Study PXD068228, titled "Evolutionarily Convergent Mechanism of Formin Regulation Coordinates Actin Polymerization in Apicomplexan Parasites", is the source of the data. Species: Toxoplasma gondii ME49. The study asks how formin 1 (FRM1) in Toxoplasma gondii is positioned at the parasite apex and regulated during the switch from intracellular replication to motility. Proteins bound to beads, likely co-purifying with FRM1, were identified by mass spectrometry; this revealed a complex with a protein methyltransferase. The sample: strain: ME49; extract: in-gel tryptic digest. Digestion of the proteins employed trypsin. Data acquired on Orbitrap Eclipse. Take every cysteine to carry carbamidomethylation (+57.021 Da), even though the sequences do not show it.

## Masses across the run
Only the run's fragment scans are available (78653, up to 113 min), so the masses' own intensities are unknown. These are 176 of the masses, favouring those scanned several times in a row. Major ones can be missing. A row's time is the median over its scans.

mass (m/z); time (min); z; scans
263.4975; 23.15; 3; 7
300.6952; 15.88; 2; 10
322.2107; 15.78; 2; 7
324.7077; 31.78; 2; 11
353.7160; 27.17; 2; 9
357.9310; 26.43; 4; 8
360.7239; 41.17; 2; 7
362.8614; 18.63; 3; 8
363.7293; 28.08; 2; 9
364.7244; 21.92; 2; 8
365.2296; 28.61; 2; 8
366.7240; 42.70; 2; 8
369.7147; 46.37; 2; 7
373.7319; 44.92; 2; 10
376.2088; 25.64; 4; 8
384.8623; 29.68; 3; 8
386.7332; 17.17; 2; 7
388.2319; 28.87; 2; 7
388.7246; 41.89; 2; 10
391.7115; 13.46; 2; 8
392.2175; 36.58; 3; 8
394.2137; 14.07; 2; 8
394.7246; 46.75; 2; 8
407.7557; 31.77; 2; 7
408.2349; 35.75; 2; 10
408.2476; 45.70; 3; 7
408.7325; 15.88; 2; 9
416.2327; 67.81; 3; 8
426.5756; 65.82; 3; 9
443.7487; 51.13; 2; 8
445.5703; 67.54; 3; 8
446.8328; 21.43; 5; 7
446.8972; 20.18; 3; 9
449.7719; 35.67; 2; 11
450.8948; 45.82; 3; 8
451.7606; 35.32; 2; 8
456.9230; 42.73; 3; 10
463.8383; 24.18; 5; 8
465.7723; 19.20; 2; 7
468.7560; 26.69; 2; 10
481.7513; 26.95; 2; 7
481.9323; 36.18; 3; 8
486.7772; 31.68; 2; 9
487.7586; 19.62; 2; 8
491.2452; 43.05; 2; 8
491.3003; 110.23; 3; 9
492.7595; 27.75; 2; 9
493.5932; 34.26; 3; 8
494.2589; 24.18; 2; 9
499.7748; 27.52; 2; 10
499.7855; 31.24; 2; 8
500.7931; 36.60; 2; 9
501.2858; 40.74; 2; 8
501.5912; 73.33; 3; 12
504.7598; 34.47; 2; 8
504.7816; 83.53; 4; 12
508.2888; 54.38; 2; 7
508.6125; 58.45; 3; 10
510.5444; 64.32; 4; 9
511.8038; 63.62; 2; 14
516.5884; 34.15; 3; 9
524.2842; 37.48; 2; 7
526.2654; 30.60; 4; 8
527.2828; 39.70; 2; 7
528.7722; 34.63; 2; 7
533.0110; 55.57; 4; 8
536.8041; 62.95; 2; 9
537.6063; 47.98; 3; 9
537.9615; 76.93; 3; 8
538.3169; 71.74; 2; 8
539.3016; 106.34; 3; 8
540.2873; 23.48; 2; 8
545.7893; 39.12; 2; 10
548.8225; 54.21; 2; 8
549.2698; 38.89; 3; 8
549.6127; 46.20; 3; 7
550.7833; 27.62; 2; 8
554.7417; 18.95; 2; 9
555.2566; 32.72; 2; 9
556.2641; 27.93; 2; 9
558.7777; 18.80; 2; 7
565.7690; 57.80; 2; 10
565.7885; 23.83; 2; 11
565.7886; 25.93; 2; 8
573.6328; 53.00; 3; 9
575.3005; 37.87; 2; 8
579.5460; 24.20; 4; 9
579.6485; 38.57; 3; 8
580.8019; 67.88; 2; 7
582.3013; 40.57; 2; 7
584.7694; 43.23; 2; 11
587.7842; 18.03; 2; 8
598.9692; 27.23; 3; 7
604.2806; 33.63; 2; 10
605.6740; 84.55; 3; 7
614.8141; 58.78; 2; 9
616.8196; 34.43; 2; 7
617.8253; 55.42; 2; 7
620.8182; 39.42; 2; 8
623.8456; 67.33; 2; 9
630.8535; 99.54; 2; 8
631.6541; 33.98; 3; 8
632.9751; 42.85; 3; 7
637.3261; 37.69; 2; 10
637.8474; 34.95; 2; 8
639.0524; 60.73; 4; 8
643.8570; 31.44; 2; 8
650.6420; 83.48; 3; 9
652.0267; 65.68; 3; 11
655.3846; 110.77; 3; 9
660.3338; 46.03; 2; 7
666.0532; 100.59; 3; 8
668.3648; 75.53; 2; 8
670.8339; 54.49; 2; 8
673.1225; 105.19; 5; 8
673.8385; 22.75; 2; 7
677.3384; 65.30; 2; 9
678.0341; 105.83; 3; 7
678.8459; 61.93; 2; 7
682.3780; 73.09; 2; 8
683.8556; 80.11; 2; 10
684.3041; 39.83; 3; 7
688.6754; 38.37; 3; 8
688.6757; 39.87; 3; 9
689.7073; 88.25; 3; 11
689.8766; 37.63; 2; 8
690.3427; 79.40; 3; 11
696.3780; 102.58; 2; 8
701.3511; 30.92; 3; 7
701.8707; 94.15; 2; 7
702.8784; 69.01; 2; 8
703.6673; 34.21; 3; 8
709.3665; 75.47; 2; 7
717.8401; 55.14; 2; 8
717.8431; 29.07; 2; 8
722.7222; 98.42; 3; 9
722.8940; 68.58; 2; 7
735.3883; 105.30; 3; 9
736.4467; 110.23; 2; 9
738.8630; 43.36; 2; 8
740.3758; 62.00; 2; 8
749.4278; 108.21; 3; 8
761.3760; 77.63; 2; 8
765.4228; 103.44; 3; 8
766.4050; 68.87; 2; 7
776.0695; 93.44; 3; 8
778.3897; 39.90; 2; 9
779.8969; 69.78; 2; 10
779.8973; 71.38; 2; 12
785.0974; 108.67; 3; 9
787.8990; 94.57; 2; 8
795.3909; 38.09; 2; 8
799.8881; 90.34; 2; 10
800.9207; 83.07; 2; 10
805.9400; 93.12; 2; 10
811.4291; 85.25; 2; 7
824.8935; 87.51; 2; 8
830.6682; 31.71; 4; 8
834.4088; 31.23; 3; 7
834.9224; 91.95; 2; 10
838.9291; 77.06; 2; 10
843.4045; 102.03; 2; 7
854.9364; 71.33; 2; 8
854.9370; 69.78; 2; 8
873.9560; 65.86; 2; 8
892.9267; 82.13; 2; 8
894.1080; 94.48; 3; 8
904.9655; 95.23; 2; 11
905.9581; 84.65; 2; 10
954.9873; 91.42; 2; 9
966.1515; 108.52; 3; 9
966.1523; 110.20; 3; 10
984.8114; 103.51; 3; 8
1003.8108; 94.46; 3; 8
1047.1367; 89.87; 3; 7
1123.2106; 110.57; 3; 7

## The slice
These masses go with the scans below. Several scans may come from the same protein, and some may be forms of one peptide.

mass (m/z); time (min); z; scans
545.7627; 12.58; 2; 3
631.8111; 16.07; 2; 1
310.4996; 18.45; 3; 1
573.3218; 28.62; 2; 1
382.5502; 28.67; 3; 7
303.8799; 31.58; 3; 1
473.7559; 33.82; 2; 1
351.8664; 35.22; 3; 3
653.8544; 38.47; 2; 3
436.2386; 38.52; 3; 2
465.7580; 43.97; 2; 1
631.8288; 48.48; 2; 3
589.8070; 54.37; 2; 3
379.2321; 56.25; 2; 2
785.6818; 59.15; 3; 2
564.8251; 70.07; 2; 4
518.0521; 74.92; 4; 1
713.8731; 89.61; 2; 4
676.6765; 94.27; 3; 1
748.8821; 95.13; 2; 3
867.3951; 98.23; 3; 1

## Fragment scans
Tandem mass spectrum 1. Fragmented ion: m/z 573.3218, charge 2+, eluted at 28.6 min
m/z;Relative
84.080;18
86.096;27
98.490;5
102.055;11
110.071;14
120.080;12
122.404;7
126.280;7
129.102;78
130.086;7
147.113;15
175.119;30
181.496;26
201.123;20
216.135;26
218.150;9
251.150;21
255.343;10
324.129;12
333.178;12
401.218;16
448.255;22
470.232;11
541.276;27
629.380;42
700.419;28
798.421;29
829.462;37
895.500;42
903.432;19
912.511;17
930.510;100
Annotation:
175.119: y1
629.380: y5
700.419: y6
829.462: y7
930.510: y8
216.135: b2
84.080: imm K-NH3
86.096: imm L/I
102.055: imm E
Proposed peptide: SKTEAPMILR
Conf.: very high
Competing matches: n/a

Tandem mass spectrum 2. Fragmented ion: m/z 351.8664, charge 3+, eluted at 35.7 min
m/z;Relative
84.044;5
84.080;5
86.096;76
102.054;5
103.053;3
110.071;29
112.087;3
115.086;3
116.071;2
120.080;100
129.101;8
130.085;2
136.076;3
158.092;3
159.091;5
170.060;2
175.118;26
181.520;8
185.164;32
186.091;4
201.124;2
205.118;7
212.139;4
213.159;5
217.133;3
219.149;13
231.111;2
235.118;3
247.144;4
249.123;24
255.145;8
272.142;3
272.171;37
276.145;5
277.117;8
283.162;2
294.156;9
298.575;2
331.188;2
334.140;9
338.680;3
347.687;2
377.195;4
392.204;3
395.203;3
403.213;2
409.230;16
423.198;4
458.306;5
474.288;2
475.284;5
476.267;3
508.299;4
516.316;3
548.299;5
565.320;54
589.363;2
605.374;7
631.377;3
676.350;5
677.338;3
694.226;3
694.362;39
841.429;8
Annotation:
175.118: y1
272.171: y2
409.230: y3
205.118: y3(2+)
508.299: y4
565.320: y5
283.162: y5(2+)
694.362: y6
347.687: y6(2+)
841.429: y7
213.159: b2
158.092: y1-NH3
255.145: y2-NH3
392.204: y3-NH3
548.299: y5-NH3
676.350: y6-H2O
677.338: y6-NH3
338.680: y6-H2O(2+)
185.164: a2
219.149: VF-CO internal
235.118: HP internal
247.144: VF internal
249.123: FE-CO internal
277.117: FE internal
294.156: GVH internal
334.140: FEG internal
423.198: EGVH internal
84.044: imm E-H2O
86.096: imm L/I
102.054: imm E
110.071: imm H
112.087: imm R-NH3
120.080: imm F
Proposed peptide: LVFEGVHPR
Conf.: very high
Competing matches: n/a

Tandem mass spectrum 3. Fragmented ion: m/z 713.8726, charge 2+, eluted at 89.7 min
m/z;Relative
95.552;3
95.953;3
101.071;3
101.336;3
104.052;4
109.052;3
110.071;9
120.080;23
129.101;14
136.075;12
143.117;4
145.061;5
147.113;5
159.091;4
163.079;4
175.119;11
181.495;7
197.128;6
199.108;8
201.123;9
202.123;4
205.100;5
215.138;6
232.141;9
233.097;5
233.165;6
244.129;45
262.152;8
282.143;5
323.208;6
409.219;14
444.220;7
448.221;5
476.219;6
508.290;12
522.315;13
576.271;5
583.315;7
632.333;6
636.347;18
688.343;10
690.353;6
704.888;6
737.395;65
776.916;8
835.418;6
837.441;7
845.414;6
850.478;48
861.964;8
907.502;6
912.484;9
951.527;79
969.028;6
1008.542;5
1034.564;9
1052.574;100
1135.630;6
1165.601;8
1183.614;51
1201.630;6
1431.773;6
Annotation:
175.119: y1
262.152: y2
409.219: y3
508.290: y4
636.347: y5
737.395: y6
850.478: y7
951.527: y8
1052.574: y9
1183.614: y10
145.061: b2
244.129: b3
476.219: b5
690.353: b7
1165.601: b11
1034.564: y9-H2O
448.221: a5
197.128: TL-H2O internal
205.100: MT-CO internal
215.138: TL internal
233.097: MT internal
101.071: imm Q
104.052: imm M
120.080: imm F
Proposed peptide: SGVMTTLTQVFSR
Conf.: very high
Competing matches: n/a

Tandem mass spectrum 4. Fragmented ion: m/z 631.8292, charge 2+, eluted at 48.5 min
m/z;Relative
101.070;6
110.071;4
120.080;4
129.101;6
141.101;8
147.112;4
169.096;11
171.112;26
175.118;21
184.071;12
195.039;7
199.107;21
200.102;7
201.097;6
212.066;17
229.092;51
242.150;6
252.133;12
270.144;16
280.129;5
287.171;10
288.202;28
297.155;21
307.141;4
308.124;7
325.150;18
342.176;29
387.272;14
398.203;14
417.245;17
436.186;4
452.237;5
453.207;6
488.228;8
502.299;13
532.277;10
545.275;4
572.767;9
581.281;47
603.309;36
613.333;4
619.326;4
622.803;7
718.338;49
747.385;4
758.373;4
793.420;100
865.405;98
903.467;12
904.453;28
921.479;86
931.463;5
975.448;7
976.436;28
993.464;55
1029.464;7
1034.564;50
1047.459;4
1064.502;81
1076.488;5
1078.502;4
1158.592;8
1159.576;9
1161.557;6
Annotation:
175.118: y1
288.202: y2
387.272: y3
502.299: y4
793.420: y6
921.479: y7
1034.564: y8
229.092: b2
342.176: b3
975.448: b8
613.333: y5-NH3
903.467: y7-H2O
904.453: y7-NH3
452.237: y7-H2O(2+)
212.066: b2-NH3
325.150: b3-NH3
453.207: b4-NH3
201.097: a2
242.150: LQ internal
101.070: imm Q
Proposed peptide: NNLQYQDVIR
Conf.: very high
Competing matches: n/a

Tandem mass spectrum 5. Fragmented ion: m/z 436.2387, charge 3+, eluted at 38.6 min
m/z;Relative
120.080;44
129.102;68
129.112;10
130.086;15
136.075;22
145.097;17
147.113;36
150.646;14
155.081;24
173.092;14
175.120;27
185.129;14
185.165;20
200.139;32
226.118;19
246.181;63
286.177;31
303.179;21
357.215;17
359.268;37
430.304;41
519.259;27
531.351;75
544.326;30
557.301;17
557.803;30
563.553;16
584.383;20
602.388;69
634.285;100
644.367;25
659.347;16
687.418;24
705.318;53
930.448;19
Annotation:
147.113: y1
246.181: y2
359.268: y3
430.304: y4
531.351: y5
602.388: y6
200.139: b2
519.259: b5
634.285: b6
705.318: b7
129.102: y1-H2O
130.086: y1-NH3
584.383: y6-H2O
930.448: b10-H2O
145.097: AT-CO internal
155.081: AT-H2O internal
173.092: AT internal
185.129: AI internal
286.177: TAI internal
357.215: ATAI internal
120.080: imm F
Proposed peptide: KAFGDDAATAIVK
Conf.: very high
Competing matches: n/a

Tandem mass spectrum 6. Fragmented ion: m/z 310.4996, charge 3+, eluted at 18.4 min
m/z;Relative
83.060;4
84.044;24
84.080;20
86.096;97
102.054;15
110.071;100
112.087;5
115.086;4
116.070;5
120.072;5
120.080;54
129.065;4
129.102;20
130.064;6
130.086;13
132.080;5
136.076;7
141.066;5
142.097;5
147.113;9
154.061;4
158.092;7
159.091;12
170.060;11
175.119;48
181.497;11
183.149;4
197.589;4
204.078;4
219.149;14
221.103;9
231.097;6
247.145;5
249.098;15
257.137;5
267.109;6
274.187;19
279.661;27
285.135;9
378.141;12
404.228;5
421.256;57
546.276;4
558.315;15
Annotation:
175.119: y1
274.187: y2
421.256: y3
558.315: y4
279.661: y4(2+)
158.092: y1-NH3
404.228: y3-NH3
219.149: FV-CO internal
247.145: FV internal
249.098: EH-H2O internal
257.137: HF-CO internal
267.109: EH internal
285.135: HF internal
84.044: imm E-H2O
86.096: imm L/I
102.054: imm E
110.071: imm H
112.087: imm R-NH3
120.080: imm F
Proposed peptide: IEEHFVR
Conf.: very high
Competing matches: n/a

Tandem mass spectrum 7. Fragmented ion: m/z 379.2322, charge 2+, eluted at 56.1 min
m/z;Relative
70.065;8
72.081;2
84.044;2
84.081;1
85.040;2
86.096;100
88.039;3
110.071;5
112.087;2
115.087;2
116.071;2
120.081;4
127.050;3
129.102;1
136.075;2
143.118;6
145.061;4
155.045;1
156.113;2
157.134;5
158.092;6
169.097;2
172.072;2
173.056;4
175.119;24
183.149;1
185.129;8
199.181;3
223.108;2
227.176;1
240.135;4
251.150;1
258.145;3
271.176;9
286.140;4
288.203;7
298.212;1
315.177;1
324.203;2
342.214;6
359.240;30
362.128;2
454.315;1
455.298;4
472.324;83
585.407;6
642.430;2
Annotation:
175.119: y1
288.203: y2
359.240: y3
472.324: y4
585.407: y5
642.430: y6
173.056: b2
286.140: b3
158.092: y1-NH3
271.176: y2-NH3
342.214: y3-NH3
454.315: y4-H2O
455.298: y4-NH3
155.045: b2-H2O
88.039: a1
145.061: a2
258.145: a3
157.134: LA-CO internal
185.129: LA internal
199.181: IL-CO internal
227.176: IL internal
298.212: ILA internal
86.096: imm L/I
112.087: imm R-NH3
Proposed peptide: DGILALR
Conf.: very high
Competing matches: n/a

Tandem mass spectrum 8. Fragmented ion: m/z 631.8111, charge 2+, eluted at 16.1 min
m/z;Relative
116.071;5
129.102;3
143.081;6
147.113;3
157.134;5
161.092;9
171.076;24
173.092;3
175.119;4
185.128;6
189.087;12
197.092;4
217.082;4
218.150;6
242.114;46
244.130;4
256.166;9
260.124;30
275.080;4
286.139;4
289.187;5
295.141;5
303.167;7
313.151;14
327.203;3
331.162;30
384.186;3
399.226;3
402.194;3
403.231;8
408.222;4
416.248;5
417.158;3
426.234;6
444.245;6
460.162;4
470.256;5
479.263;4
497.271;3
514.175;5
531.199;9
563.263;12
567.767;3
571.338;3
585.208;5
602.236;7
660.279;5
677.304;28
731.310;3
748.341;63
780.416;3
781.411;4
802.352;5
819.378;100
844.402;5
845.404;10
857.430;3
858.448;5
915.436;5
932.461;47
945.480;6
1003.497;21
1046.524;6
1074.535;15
Annotation:
147.113: y1
218.150: y2
289.187: y3
403.231: y4
563.263: y5
677.304: y6
748.341: y7
819.378: y8
932.461: y9
1003.497: y10
1074.535: y11
189.087: b2
260.124: b3
331.162: b4
444.245: b5
129.102: y1-H2O
660.279: y6-NH3
731.310: y7-NH3
802.352: y8-NH3
915.436: y9-NH3
171.076: b2-H2O
242.114: b3-H2O
313.151: b4-H2O
426.234: b5-H2O
497.271: b6-H2O
161.092: a2
303.167: a4
416.248: a5
143.081: AA internal
157.134: AL-CO internal
173.092: TA internal
185.128: AL internal
244.130: TAA internal
256.166: AAL internal
275.080: NC internal
327.203: AALA internal
417.158: AANC internal
460.162: ANCN internal
Proposed peptide: STAALAANCNAAK
Conf.: very high
Competing matches: n/a

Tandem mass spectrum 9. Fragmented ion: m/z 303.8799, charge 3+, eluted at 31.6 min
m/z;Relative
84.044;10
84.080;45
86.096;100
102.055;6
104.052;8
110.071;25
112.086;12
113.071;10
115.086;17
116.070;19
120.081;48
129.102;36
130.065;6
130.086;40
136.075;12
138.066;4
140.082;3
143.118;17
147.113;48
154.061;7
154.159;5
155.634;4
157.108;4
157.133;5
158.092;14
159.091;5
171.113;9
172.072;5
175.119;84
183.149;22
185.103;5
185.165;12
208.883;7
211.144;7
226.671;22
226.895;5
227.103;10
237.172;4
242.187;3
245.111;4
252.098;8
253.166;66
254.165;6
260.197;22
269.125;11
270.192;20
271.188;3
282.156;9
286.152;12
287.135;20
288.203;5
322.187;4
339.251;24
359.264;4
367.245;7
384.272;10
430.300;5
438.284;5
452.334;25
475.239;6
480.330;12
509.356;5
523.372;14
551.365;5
Annotation:
147.113: y1
260.197: y2
359.264: y3
430.300: y4
270.192: b2
367.245: b3
480.330: b4
551.365: b5
129.102: y1-H2O
130.086: y1-NH3
242.187: y2-H2O
253.166: b2-NH3
175.119: b3-H2O(2+)
339.251: a3
452.334: a4
523.372: a5
143.118: AV-CO internal
171.113: AV internal
183.149: PI-CO internal
211.144: PI internal
438.284: RPIA internal
84.080: imm K-NH3
86.096: imm L/I
112.086: imm R-NH3
Proposed peptide: LRPIAVIK
Conf.: high
Competing matches: n/a

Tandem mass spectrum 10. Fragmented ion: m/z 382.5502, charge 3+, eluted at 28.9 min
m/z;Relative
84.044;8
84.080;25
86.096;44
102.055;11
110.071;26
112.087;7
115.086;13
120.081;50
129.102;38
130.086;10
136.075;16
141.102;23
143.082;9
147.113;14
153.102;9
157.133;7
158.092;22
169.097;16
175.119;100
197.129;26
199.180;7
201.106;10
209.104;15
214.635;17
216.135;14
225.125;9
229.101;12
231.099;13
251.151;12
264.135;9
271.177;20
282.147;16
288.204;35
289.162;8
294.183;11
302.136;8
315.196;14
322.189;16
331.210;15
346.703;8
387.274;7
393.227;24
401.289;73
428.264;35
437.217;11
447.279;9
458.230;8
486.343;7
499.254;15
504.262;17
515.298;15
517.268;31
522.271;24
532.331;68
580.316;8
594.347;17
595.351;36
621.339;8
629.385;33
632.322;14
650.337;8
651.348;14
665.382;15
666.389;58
The same neutral mass as scan 1, at another charge and at about the same time. Recurring here: that scan's b2, y1 and y5.
Annotation:
175.119: y1
288.204: y2
401.289: y3
532.331: y4
629.385: y5
315.196: y5(2+)
216.135: b2
517.268: b5
158.092: y1-NH3
271.177: y2-NH3
515.298: y4-NH3
499.254: b5-H2O
302.136: TEA internal
84.044: imm E-H2O
84.080: imm K-NH3
86.096: imm L/I
102.055: imm E
112.087: imm R-NH3
Proposed peptide: SKTEAPMILR
Conf.: very high
Competing matches: n/a

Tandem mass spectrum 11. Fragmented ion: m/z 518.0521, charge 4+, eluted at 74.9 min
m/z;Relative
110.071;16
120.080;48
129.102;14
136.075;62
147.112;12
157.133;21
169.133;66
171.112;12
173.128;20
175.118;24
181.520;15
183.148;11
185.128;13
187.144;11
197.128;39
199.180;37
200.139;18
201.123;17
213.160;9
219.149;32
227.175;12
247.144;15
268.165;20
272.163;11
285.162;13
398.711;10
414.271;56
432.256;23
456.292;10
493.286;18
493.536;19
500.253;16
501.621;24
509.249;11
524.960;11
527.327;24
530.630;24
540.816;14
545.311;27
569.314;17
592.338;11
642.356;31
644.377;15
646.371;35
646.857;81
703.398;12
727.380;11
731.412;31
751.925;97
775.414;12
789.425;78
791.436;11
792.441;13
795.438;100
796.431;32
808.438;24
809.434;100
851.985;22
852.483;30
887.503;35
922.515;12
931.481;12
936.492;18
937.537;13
Annotation:
175.118: y1
432.256: y4
569.314: y5
285.162: y5(2+)
540.816: y9(2+)
646.857: y11(2+)
703.398: y12(2+)
751.925: y13(2+)
501.621: y13(3+)
795.438: y14(2+)
530.630: y14(3+)
851.985: y15(2+)
887.503: y16(2+)
493.286: y18(4+)
197.128: b2
169.133: a2
268.165: PVA internal
272.163: ALS internal
110.071: imm H
493.536: y18(4+) iso1
852.483: y15(2+) iso1
Proposed peptide: VPVALSPLPDRELLHSVAR
Conf.: very high
Competing matches: n/a

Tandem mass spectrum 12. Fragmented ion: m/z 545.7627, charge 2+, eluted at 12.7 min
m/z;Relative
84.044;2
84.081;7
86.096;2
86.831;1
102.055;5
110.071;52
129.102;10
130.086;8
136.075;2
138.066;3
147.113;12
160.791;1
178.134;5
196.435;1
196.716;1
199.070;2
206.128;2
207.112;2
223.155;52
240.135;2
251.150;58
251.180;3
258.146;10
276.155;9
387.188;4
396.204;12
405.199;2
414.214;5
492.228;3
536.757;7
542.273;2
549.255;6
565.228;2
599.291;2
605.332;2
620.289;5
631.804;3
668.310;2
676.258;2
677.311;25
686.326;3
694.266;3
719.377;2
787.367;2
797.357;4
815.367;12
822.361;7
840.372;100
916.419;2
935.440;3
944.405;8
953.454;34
Annotation:
147.113: y1
276.155: y2
405.199: y3
492.228: y4
549.255: y5
620.289: y6
677.311: y7
840.372: y8
953.454: y9
251.150: b2
414.214: b3
542.273: b5
599.291: b6
686.326: b7
815.367: b8
944.405: b9
129.102: y1-H2O
130.086: y1-NH3
258.146: y2-H2O
387.188: y3-H2O
822.361: y8-H2O
935.440: y9-H2O
396.204: b3-H2O
668.310: b7-H2O
797.357: b8-H2O
223.155: a2
916.419: a9
536.757: parent-H2O(2+)
84.044: imm E-H2O
84.081: imm K-NH3
86.096: imm L/I
102.055: imm E
110.071: imm H
136.075: imm Y
Proposed peptide: HLYGAGSEEK
Conf.: very high
Competing matches: n/a

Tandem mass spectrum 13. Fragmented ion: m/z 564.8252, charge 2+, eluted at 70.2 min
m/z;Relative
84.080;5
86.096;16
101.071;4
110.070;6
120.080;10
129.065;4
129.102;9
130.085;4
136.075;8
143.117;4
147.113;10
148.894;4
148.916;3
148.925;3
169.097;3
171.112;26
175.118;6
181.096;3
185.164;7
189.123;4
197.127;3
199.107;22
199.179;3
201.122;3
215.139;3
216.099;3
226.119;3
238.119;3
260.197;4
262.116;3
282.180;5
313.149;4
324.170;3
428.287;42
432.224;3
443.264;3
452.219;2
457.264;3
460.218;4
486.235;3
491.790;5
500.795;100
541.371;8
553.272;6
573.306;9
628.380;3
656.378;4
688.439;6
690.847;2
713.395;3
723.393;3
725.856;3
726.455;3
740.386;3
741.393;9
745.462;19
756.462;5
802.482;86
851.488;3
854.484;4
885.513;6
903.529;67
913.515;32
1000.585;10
Annotation:
147.113: y1
260.197: y2
428.287: y4
541.371: y5
688.439: y6
745.462: y7
802.482: y8
903.529: y9
1000.585: y10
500.795: y10(2+)
129.065: b2
226.119: b3
129.102: y1-H2O
130.085: y1-NH3
885.513: y9-H2O
443.264: y9-H2O(2+)
491.790: y10-H2O(2+)
101.071: a2
169.097: AP internal
171.112: PT-CO internal
181.096: PT-H2O internal
199.107: PT internal
216.099: TGG internal
282.180: LPA internal
313.149: PTGG internal
460.218: PTGGF internal
573.306: PTGGFL internal
84.080: imm K-NH3
86.096: imm L/I
120.080: imm F
Proposed peptide: GAPTGGFLPALK
Conf.: very high
Competing matches: n/a

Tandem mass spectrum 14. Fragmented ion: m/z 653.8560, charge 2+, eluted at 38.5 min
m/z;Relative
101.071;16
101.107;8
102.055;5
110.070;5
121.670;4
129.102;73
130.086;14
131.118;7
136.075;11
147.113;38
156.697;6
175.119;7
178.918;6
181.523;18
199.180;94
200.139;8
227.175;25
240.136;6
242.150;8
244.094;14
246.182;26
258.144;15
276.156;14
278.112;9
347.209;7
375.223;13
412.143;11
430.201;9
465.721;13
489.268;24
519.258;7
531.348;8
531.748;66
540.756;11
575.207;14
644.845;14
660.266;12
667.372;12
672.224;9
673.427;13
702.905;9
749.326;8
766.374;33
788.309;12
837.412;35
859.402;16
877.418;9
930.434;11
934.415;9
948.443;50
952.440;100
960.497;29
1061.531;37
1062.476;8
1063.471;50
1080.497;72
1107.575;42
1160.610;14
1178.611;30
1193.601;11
The same neutral mass as scan 5, in a different charge state and at about the same time. The peaks in common include that scan's b2, b5, y1, y2 and y5.
Annotation:
147.113: y1
246.182: y2
531.348: y5
673.427: y7
960.497: y10
1107.575: y11
1178.611: y12
200.139: b2
347.209: b3
519.258: b5
877.418: b9
948.443: b10
1061.531: b11
1160.610: b12
129.102: y1-H2O
130.086: y1-NH3
859.402: b9-H2O
430.201: b9-H2O(2+)
930.434: b10-H2O
465.721: b10-H2O(2+)
101.107: a1
644.845: parent-H2O(2+)
Proposed peptide: KAFGDDAATAIVK
Conf.: very high
Competing matches: n/a

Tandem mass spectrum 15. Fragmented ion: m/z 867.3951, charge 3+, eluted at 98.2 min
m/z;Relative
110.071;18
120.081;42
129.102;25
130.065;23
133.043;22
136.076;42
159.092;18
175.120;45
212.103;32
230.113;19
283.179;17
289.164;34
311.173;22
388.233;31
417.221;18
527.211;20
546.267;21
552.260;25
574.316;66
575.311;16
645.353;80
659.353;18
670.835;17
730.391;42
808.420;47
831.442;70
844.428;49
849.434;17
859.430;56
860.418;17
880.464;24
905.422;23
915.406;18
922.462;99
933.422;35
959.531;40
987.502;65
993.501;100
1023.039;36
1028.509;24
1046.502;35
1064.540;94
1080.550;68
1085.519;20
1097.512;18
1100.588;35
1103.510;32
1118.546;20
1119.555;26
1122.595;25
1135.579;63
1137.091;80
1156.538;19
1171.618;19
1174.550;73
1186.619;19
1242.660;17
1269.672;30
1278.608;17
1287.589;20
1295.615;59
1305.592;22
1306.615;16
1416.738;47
Annotation:
175.120: y1
289.164: y2
388.233: y3
574.316: y4
645.353: y5
808.420: y6
922.462: y7
993.501: y8
1064.540: y9
1135.579: y10
1295.615: y11
1103.510: b11
1174.550: b12
1305.592: b13
1118.546: y10-NH3
1156.538: b12-H2O
1287.589: b13-H2O
129.102: a2
527.211: PEGQD internal
136.076: imm Y
159.092: imm W
1119.555: y10-NH3 iso1
Proposed peptide: VGSPEGQDYLGAMCAAANYAWVNR
Conf.: very high
Competing matches: n/a
Probably co-isolated: GATVLDADVTEIFFYKPTTQQTR, charge 3, m/z 867.78; its peaks: y7 831.442, y8 959.531, y9 1122.595, y10 1269.672, y11 1416.738

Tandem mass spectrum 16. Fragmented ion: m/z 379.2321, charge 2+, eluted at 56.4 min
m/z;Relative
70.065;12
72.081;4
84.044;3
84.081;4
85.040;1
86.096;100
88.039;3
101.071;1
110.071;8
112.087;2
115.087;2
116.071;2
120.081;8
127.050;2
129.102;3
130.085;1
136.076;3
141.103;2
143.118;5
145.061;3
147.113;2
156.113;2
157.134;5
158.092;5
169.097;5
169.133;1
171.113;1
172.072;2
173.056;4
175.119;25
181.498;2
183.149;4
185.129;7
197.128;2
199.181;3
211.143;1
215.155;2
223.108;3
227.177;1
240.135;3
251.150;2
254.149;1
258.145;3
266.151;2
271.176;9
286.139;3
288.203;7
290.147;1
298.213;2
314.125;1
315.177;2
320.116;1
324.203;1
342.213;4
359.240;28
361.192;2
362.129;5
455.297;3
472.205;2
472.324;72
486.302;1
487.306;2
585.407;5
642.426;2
The same precursor as scan 7 and at about the same time. Recurring here: scan 7's b2, b3, y1, y2, y3, y4, y5 and y6.
Annotation:
175.119: y1
288.203: y2
359.240: y3
472.324: y4
585.407: y5
642.426: y6
173.056: b2
286.139: b3
158.092: y1-NH3
271.176: y2-NH3
342.213: y3-NH3
455.297: y4-NH3
88.039: a1
145.061: a2
258.145: a3
143.118: GI-CO internal
157.134: LA-CO internal
171.113: GI internal
185.129: LA internal
199.181: IL-CO internal
227.177: IL internal
298.213: ILA internal
86.096: imm L/I
112.087: imm R-NH3
Proposed peptide: DGILALR
Conf.: very high
Competing matches: n/a

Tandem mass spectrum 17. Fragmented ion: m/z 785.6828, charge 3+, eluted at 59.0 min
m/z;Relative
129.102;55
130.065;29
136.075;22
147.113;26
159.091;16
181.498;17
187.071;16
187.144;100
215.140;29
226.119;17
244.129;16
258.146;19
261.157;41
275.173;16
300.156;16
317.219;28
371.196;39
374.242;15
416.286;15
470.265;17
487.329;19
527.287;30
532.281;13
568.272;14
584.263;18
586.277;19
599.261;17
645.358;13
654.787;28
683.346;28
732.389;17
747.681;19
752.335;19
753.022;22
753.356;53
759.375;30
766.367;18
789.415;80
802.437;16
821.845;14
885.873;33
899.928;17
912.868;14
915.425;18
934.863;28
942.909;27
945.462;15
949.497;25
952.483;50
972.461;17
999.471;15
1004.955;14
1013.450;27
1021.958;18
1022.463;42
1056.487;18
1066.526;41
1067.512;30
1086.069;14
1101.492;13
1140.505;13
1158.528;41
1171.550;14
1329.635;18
Annotation:
147.113: y1
470.265: y4
300.156: y5(2+)
129.102: y1-H2O
599.261: b5-NH3
934.863: b15-NH3(2+)
Proposed peptide: KGCRNGVNCEFCHHEVHSK
Conf.: low
Competing matches: n/a
Probably co-isolated: KPGDDAVTMGEGMNYGSLEQQK, charge 3, m/z 785.69; its peaks: y2 275.173, y5 645.358, y6 732.389, y7 789.415, b9 915.425, b11 1101.492

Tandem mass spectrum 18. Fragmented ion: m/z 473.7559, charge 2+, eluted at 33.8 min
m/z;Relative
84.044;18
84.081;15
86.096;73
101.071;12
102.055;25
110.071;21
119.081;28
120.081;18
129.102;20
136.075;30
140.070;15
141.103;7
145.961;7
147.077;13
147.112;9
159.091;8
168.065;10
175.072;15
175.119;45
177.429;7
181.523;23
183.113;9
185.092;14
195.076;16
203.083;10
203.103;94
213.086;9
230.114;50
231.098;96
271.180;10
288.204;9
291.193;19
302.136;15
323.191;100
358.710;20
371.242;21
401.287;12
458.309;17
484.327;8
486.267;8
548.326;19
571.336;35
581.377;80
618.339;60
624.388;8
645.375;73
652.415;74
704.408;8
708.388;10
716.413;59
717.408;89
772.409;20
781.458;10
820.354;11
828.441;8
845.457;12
Compared with scan 10, the neutral mass is about 199.13 Da lighter. Shared peaks include that scan's y1, y2 and y3.
Annotation:
175.119: y1
288.204: y2
401.287: y3
548.326: y4
645.375: y5
323.191: y5(2+)
716.413: y6
358.710: y6(2+)
845.457: y7
231.098: b2
302.136: b3
271.180: y2-NH3
484.327: y4-CH4SO
581.377: y5-CH4SO
291.193: y5-CH4SO(2+)
652.415: y6-CH4SO
781.458: y7-CH4SO
213.086: b2-H2O
203.103: a2
84.044: imm E-H2O
86.096: imm L/I
102.055: imm E
Proposed peptide: TEAPM[+15.9949]ILR
Conf.: very high
Competing matches: n/a

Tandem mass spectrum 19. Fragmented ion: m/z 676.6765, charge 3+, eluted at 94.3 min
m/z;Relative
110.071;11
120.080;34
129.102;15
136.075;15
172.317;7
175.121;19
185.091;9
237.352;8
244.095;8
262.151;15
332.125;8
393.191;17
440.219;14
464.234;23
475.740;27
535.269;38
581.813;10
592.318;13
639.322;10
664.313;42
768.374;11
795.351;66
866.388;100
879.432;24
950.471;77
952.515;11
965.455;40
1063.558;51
Annotation:
175.121: y1
262.151: y2
393.191: y3
464.234: y4
535.269: y5
664.313: y6
795.351: y7
866.388: y8
965.455: y9
768.374: y15(2+)
592.318: b6
879.432: b9
440.219: b9(2+)
950.471: b10
475.740: b10(2+)
1063.558: b11
581.813: b12(2+)
110.071: imm H
Proposed peptide: GLGHQVATDALVAMEAAMSR
Conf.: high
Competing matches: n/a

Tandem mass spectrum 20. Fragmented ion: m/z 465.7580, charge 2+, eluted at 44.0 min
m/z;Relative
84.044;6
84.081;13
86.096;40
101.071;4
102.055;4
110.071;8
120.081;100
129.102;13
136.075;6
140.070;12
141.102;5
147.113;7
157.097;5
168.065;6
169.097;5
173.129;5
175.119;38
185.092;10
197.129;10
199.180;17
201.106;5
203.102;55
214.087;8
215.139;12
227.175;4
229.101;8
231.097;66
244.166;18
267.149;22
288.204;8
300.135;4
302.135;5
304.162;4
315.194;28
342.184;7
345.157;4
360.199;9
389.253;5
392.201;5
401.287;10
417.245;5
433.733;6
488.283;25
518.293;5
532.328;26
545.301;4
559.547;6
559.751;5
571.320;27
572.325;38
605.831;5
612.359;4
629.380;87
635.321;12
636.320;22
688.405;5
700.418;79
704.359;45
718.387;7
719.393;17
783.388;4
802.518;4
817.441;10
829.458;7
Compared with scan 18, this peptide measures about 16.00 Da lighter. Shared peaks include scan 18's b2, b3, y1, y2 and y3. Shifted by that mass, divided by the ion's charge: scan 18's y4 to 532.328, y5 to 629.380, y5(2+) to 315.194, y6 to 700.418, y7 to 829.458.
Annotation:
175.119: y1
288.204: y2
401.287: y3
532.328: y4
629.380: y5
315.194: y5(2+)
700.418: y6
829.458: y7
231.097: b2
302.135: b3
612.359: y5-NH3
203.102: a2
141.102: AP-CO internal
169.097: AP internal
201.106: PM-CO internal
229.101: PM internal
300.135: APM internal
342.184: PMI internal
84.044: imm E-H2O
86.096: imm L/I
102.055: imm E
Proposed peptide: TEAPMILR
Conf.: very high
Competing matches: n/a
Probably co-isolated: LLGEELTR, charge 2, m/z 465.77; its peaks: b2 227.175, y3 389.253, y4 518.293, y6 704.359, y7 817.441

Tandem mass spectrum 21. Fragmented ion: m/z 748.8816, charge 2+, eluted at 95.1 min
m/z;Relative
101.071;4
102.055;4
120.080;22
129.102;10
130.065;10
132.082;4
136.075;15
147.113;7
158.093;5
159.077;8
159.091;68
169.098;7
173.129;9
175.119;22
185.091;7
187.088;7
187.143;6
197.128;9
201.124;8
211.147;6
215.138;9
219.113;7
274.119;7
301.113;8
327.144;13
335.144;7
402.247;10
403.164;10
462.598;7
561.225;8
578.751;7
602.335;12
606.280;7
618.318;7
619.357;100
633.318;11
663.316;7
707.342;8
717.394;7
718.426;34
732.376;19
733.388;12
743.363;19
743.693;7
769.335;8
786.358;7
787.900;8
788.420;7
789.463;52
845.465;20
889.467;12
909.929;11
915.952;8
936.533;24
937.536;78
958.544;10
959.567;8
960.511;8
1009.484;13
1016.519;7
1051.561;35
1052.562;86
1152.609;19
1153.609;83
Annotation:
175.119: y1
619.357: y5
718.426: y6
789.463: y7
936.533: y8
1051.561: y9
1152.609: y10
159.077: b2
561.225: b5
158.093: y1-NH3
602.335: y5-NH3
327.144: b3-H2O
169.098: PA internal
197.128: VP internal
219.113: FA internal
274.119: SW internal
403.164: WTD internal
120.080: imm F
136.075: imm Y
159.091: imm W
Proposed peptide: ASWTDFAVPALYR
Conf.: very high
Competing matches: n/a

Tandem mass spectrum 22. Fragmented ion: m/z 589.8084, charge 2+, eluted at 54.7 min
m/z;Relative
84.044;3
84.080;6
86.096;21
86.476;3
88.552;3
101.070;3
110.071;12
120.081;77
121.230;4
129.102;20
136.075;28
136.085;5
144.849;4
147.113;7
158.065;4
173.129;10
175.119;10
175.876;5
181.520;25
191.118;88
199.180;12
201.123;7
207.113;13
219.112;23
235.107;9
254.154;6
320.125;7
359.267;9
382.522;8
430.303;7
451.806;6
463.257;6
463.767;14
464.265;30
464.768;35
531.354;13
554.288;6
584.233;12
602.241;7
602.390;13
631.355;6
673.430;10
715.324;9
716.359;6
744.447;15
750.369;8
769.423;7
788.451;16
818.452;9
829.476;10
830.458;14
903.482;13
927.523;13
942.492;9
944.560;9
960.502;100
Compared with scan 5, this peptide measures about 128.09 Da lighter. Recurring here: that scan's y1, y3, y4, y5 and y6.
Annotation:
147.113: y1
359.267: y3
430.303: y4
531.354: y5
602.390: y6
673.430: y7
788.451: y8
903.482: y9
960.502: y10
554.288: y11(2+)
219.112: b2
129.102: y1-H2O
942.492: y10-H2O
191.118: a2
320.125: FGD internal
84.080: imm K-NH3
86.096: imm L/I
120.081: imm F
Proposed peptide: AFGDDAATAIVK
Conf.: very high
Competing matches: n/a

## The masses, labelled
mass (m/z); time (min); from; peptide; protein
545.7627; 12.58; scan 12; HLYGAGSEEK; very-long-chain (3R)-3-hydroxyacyl-CoA dehydratase (A0A125YHT2)
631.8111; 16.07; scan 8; STAALAANCNAAK; TCP-1 chaperonin, putative (A0A125YLR8)
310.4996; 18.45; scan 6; IEEHFVR; RNA-splicing ligase RtcB homolog (A0A125YNQ5)
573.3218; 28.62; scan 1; SKTEAPMILR; very-long-chain (3R)-3-hydroxyacyl-CoA dehydratase (A0A125YHT2)
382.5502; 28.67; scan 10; SKTEAPMILR; very-long-chain (3R)-3-hydroxyacyl-CoA dehydratase (A0A125YHT2)
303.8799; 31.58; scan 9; LRPIAVIK; RNA-splicing ligase RtcB homolog (A0A125YNQ5)
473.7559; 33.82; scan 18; TEAPM[+15.9949]ILR; very-long-chain (3R)-3-hydroxyacyl-CoA dehydratase (A0A125YHT2)
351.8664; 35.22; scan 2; LVFEGVHPR; TCP-1 chaperonin, putative (A0A125YLR8)
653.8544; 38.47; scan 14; KAFGDDAATAIVK; very-long-chain (3R)-3-hydroxyacyl-CoA dehydratase (A0A125YHT2)
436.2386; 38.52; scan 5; KAFGDDAATAIVK; very-long-chain (3R)-3-hydroxyacyl-CoA dehydratase (A0A125YHT2)
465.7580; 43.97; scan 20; TEAPMILR; very-long-chain (3R)-3-hydroxyacyl-CoA dehydratase (A0A125YHT2)
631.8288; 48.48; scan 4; NNLQYQDVIR; RNA-splicing ligase RtcB homolog (A0A125YNQ5)
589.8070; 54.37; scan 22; AFGDDAATAIVK; very-long-chain (3R)-3-hydroxyacyl-CoA dehydratase (A0A125YHT2)
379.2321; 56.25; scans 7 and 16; DGILALR; TCP-1 chaperonin, putative (A0A125YLR8)
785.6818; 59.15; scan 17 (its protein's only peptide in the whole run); KGCRNGVNCEFCHHEVHSK (uncertain); C3H1-type domain-containing protein (S8GHZ4), if the peptide is right (rests on one peptide)
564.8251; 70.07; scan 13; GAPTGGFLPALK; RNA-splicing ligase RtcB homolog (A0A125YNQ5)
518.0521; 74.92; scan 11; VPVALSPLPDRELLHSVAR; TCP-1 chaperonin, putative (A0A125YLR8)
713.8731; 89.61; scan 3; SGVMTTLTQVFSR; very-long-chain (3R)-3-hydroxyacyl-CoA dehydratase (A0A125YHT2)
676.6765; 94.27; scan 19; GLGHQVATDALVAMEAAMSR; RNA-splicing ligase RtcB homolog (A0A125YNQ5)
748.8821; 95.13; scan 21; ASWTDFAVPALYR; very-long-chain (3R)-3-hydroxyacyl-CoA dehydratase (A0A125YHT2)
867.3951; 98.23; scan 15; VGSPEGQDYLGAMCAAANYAWVNR; RNA-splicing ligase RtcB homolog (A0A125YNQ5)

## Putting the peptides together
- Scans 1, 3, 5, 10, 12, 14, 18, 20, 21 and 22: 7 peptides of very-long-chain (3R)-3-hydroxyacyl-CoA dehydratase (TGME49_311290, A0A125YHT2). These scans cover residues 55-67, 94-106, 160-182 and 262-271 of its 274 residues.
- Scans 2, 7, 8, 11 and 16: 4 peptides of TCP-1 chaperonin, putative (TGME49_318410, A0A125YLR8). These scans cover residues 14-26, 107-115, 137-155 and 312-318 of its 537 residues.
- Scans 4, 6, 9, 13, 15 and 19: 6 peptides of RNA-splicing ligase RtcB homolog (TGME49_207450, A0A125YNQ5). These scans cover residues 70-81, 278-297, 312-335, 372-378, 455-464 and 511-518 of its 519 residues.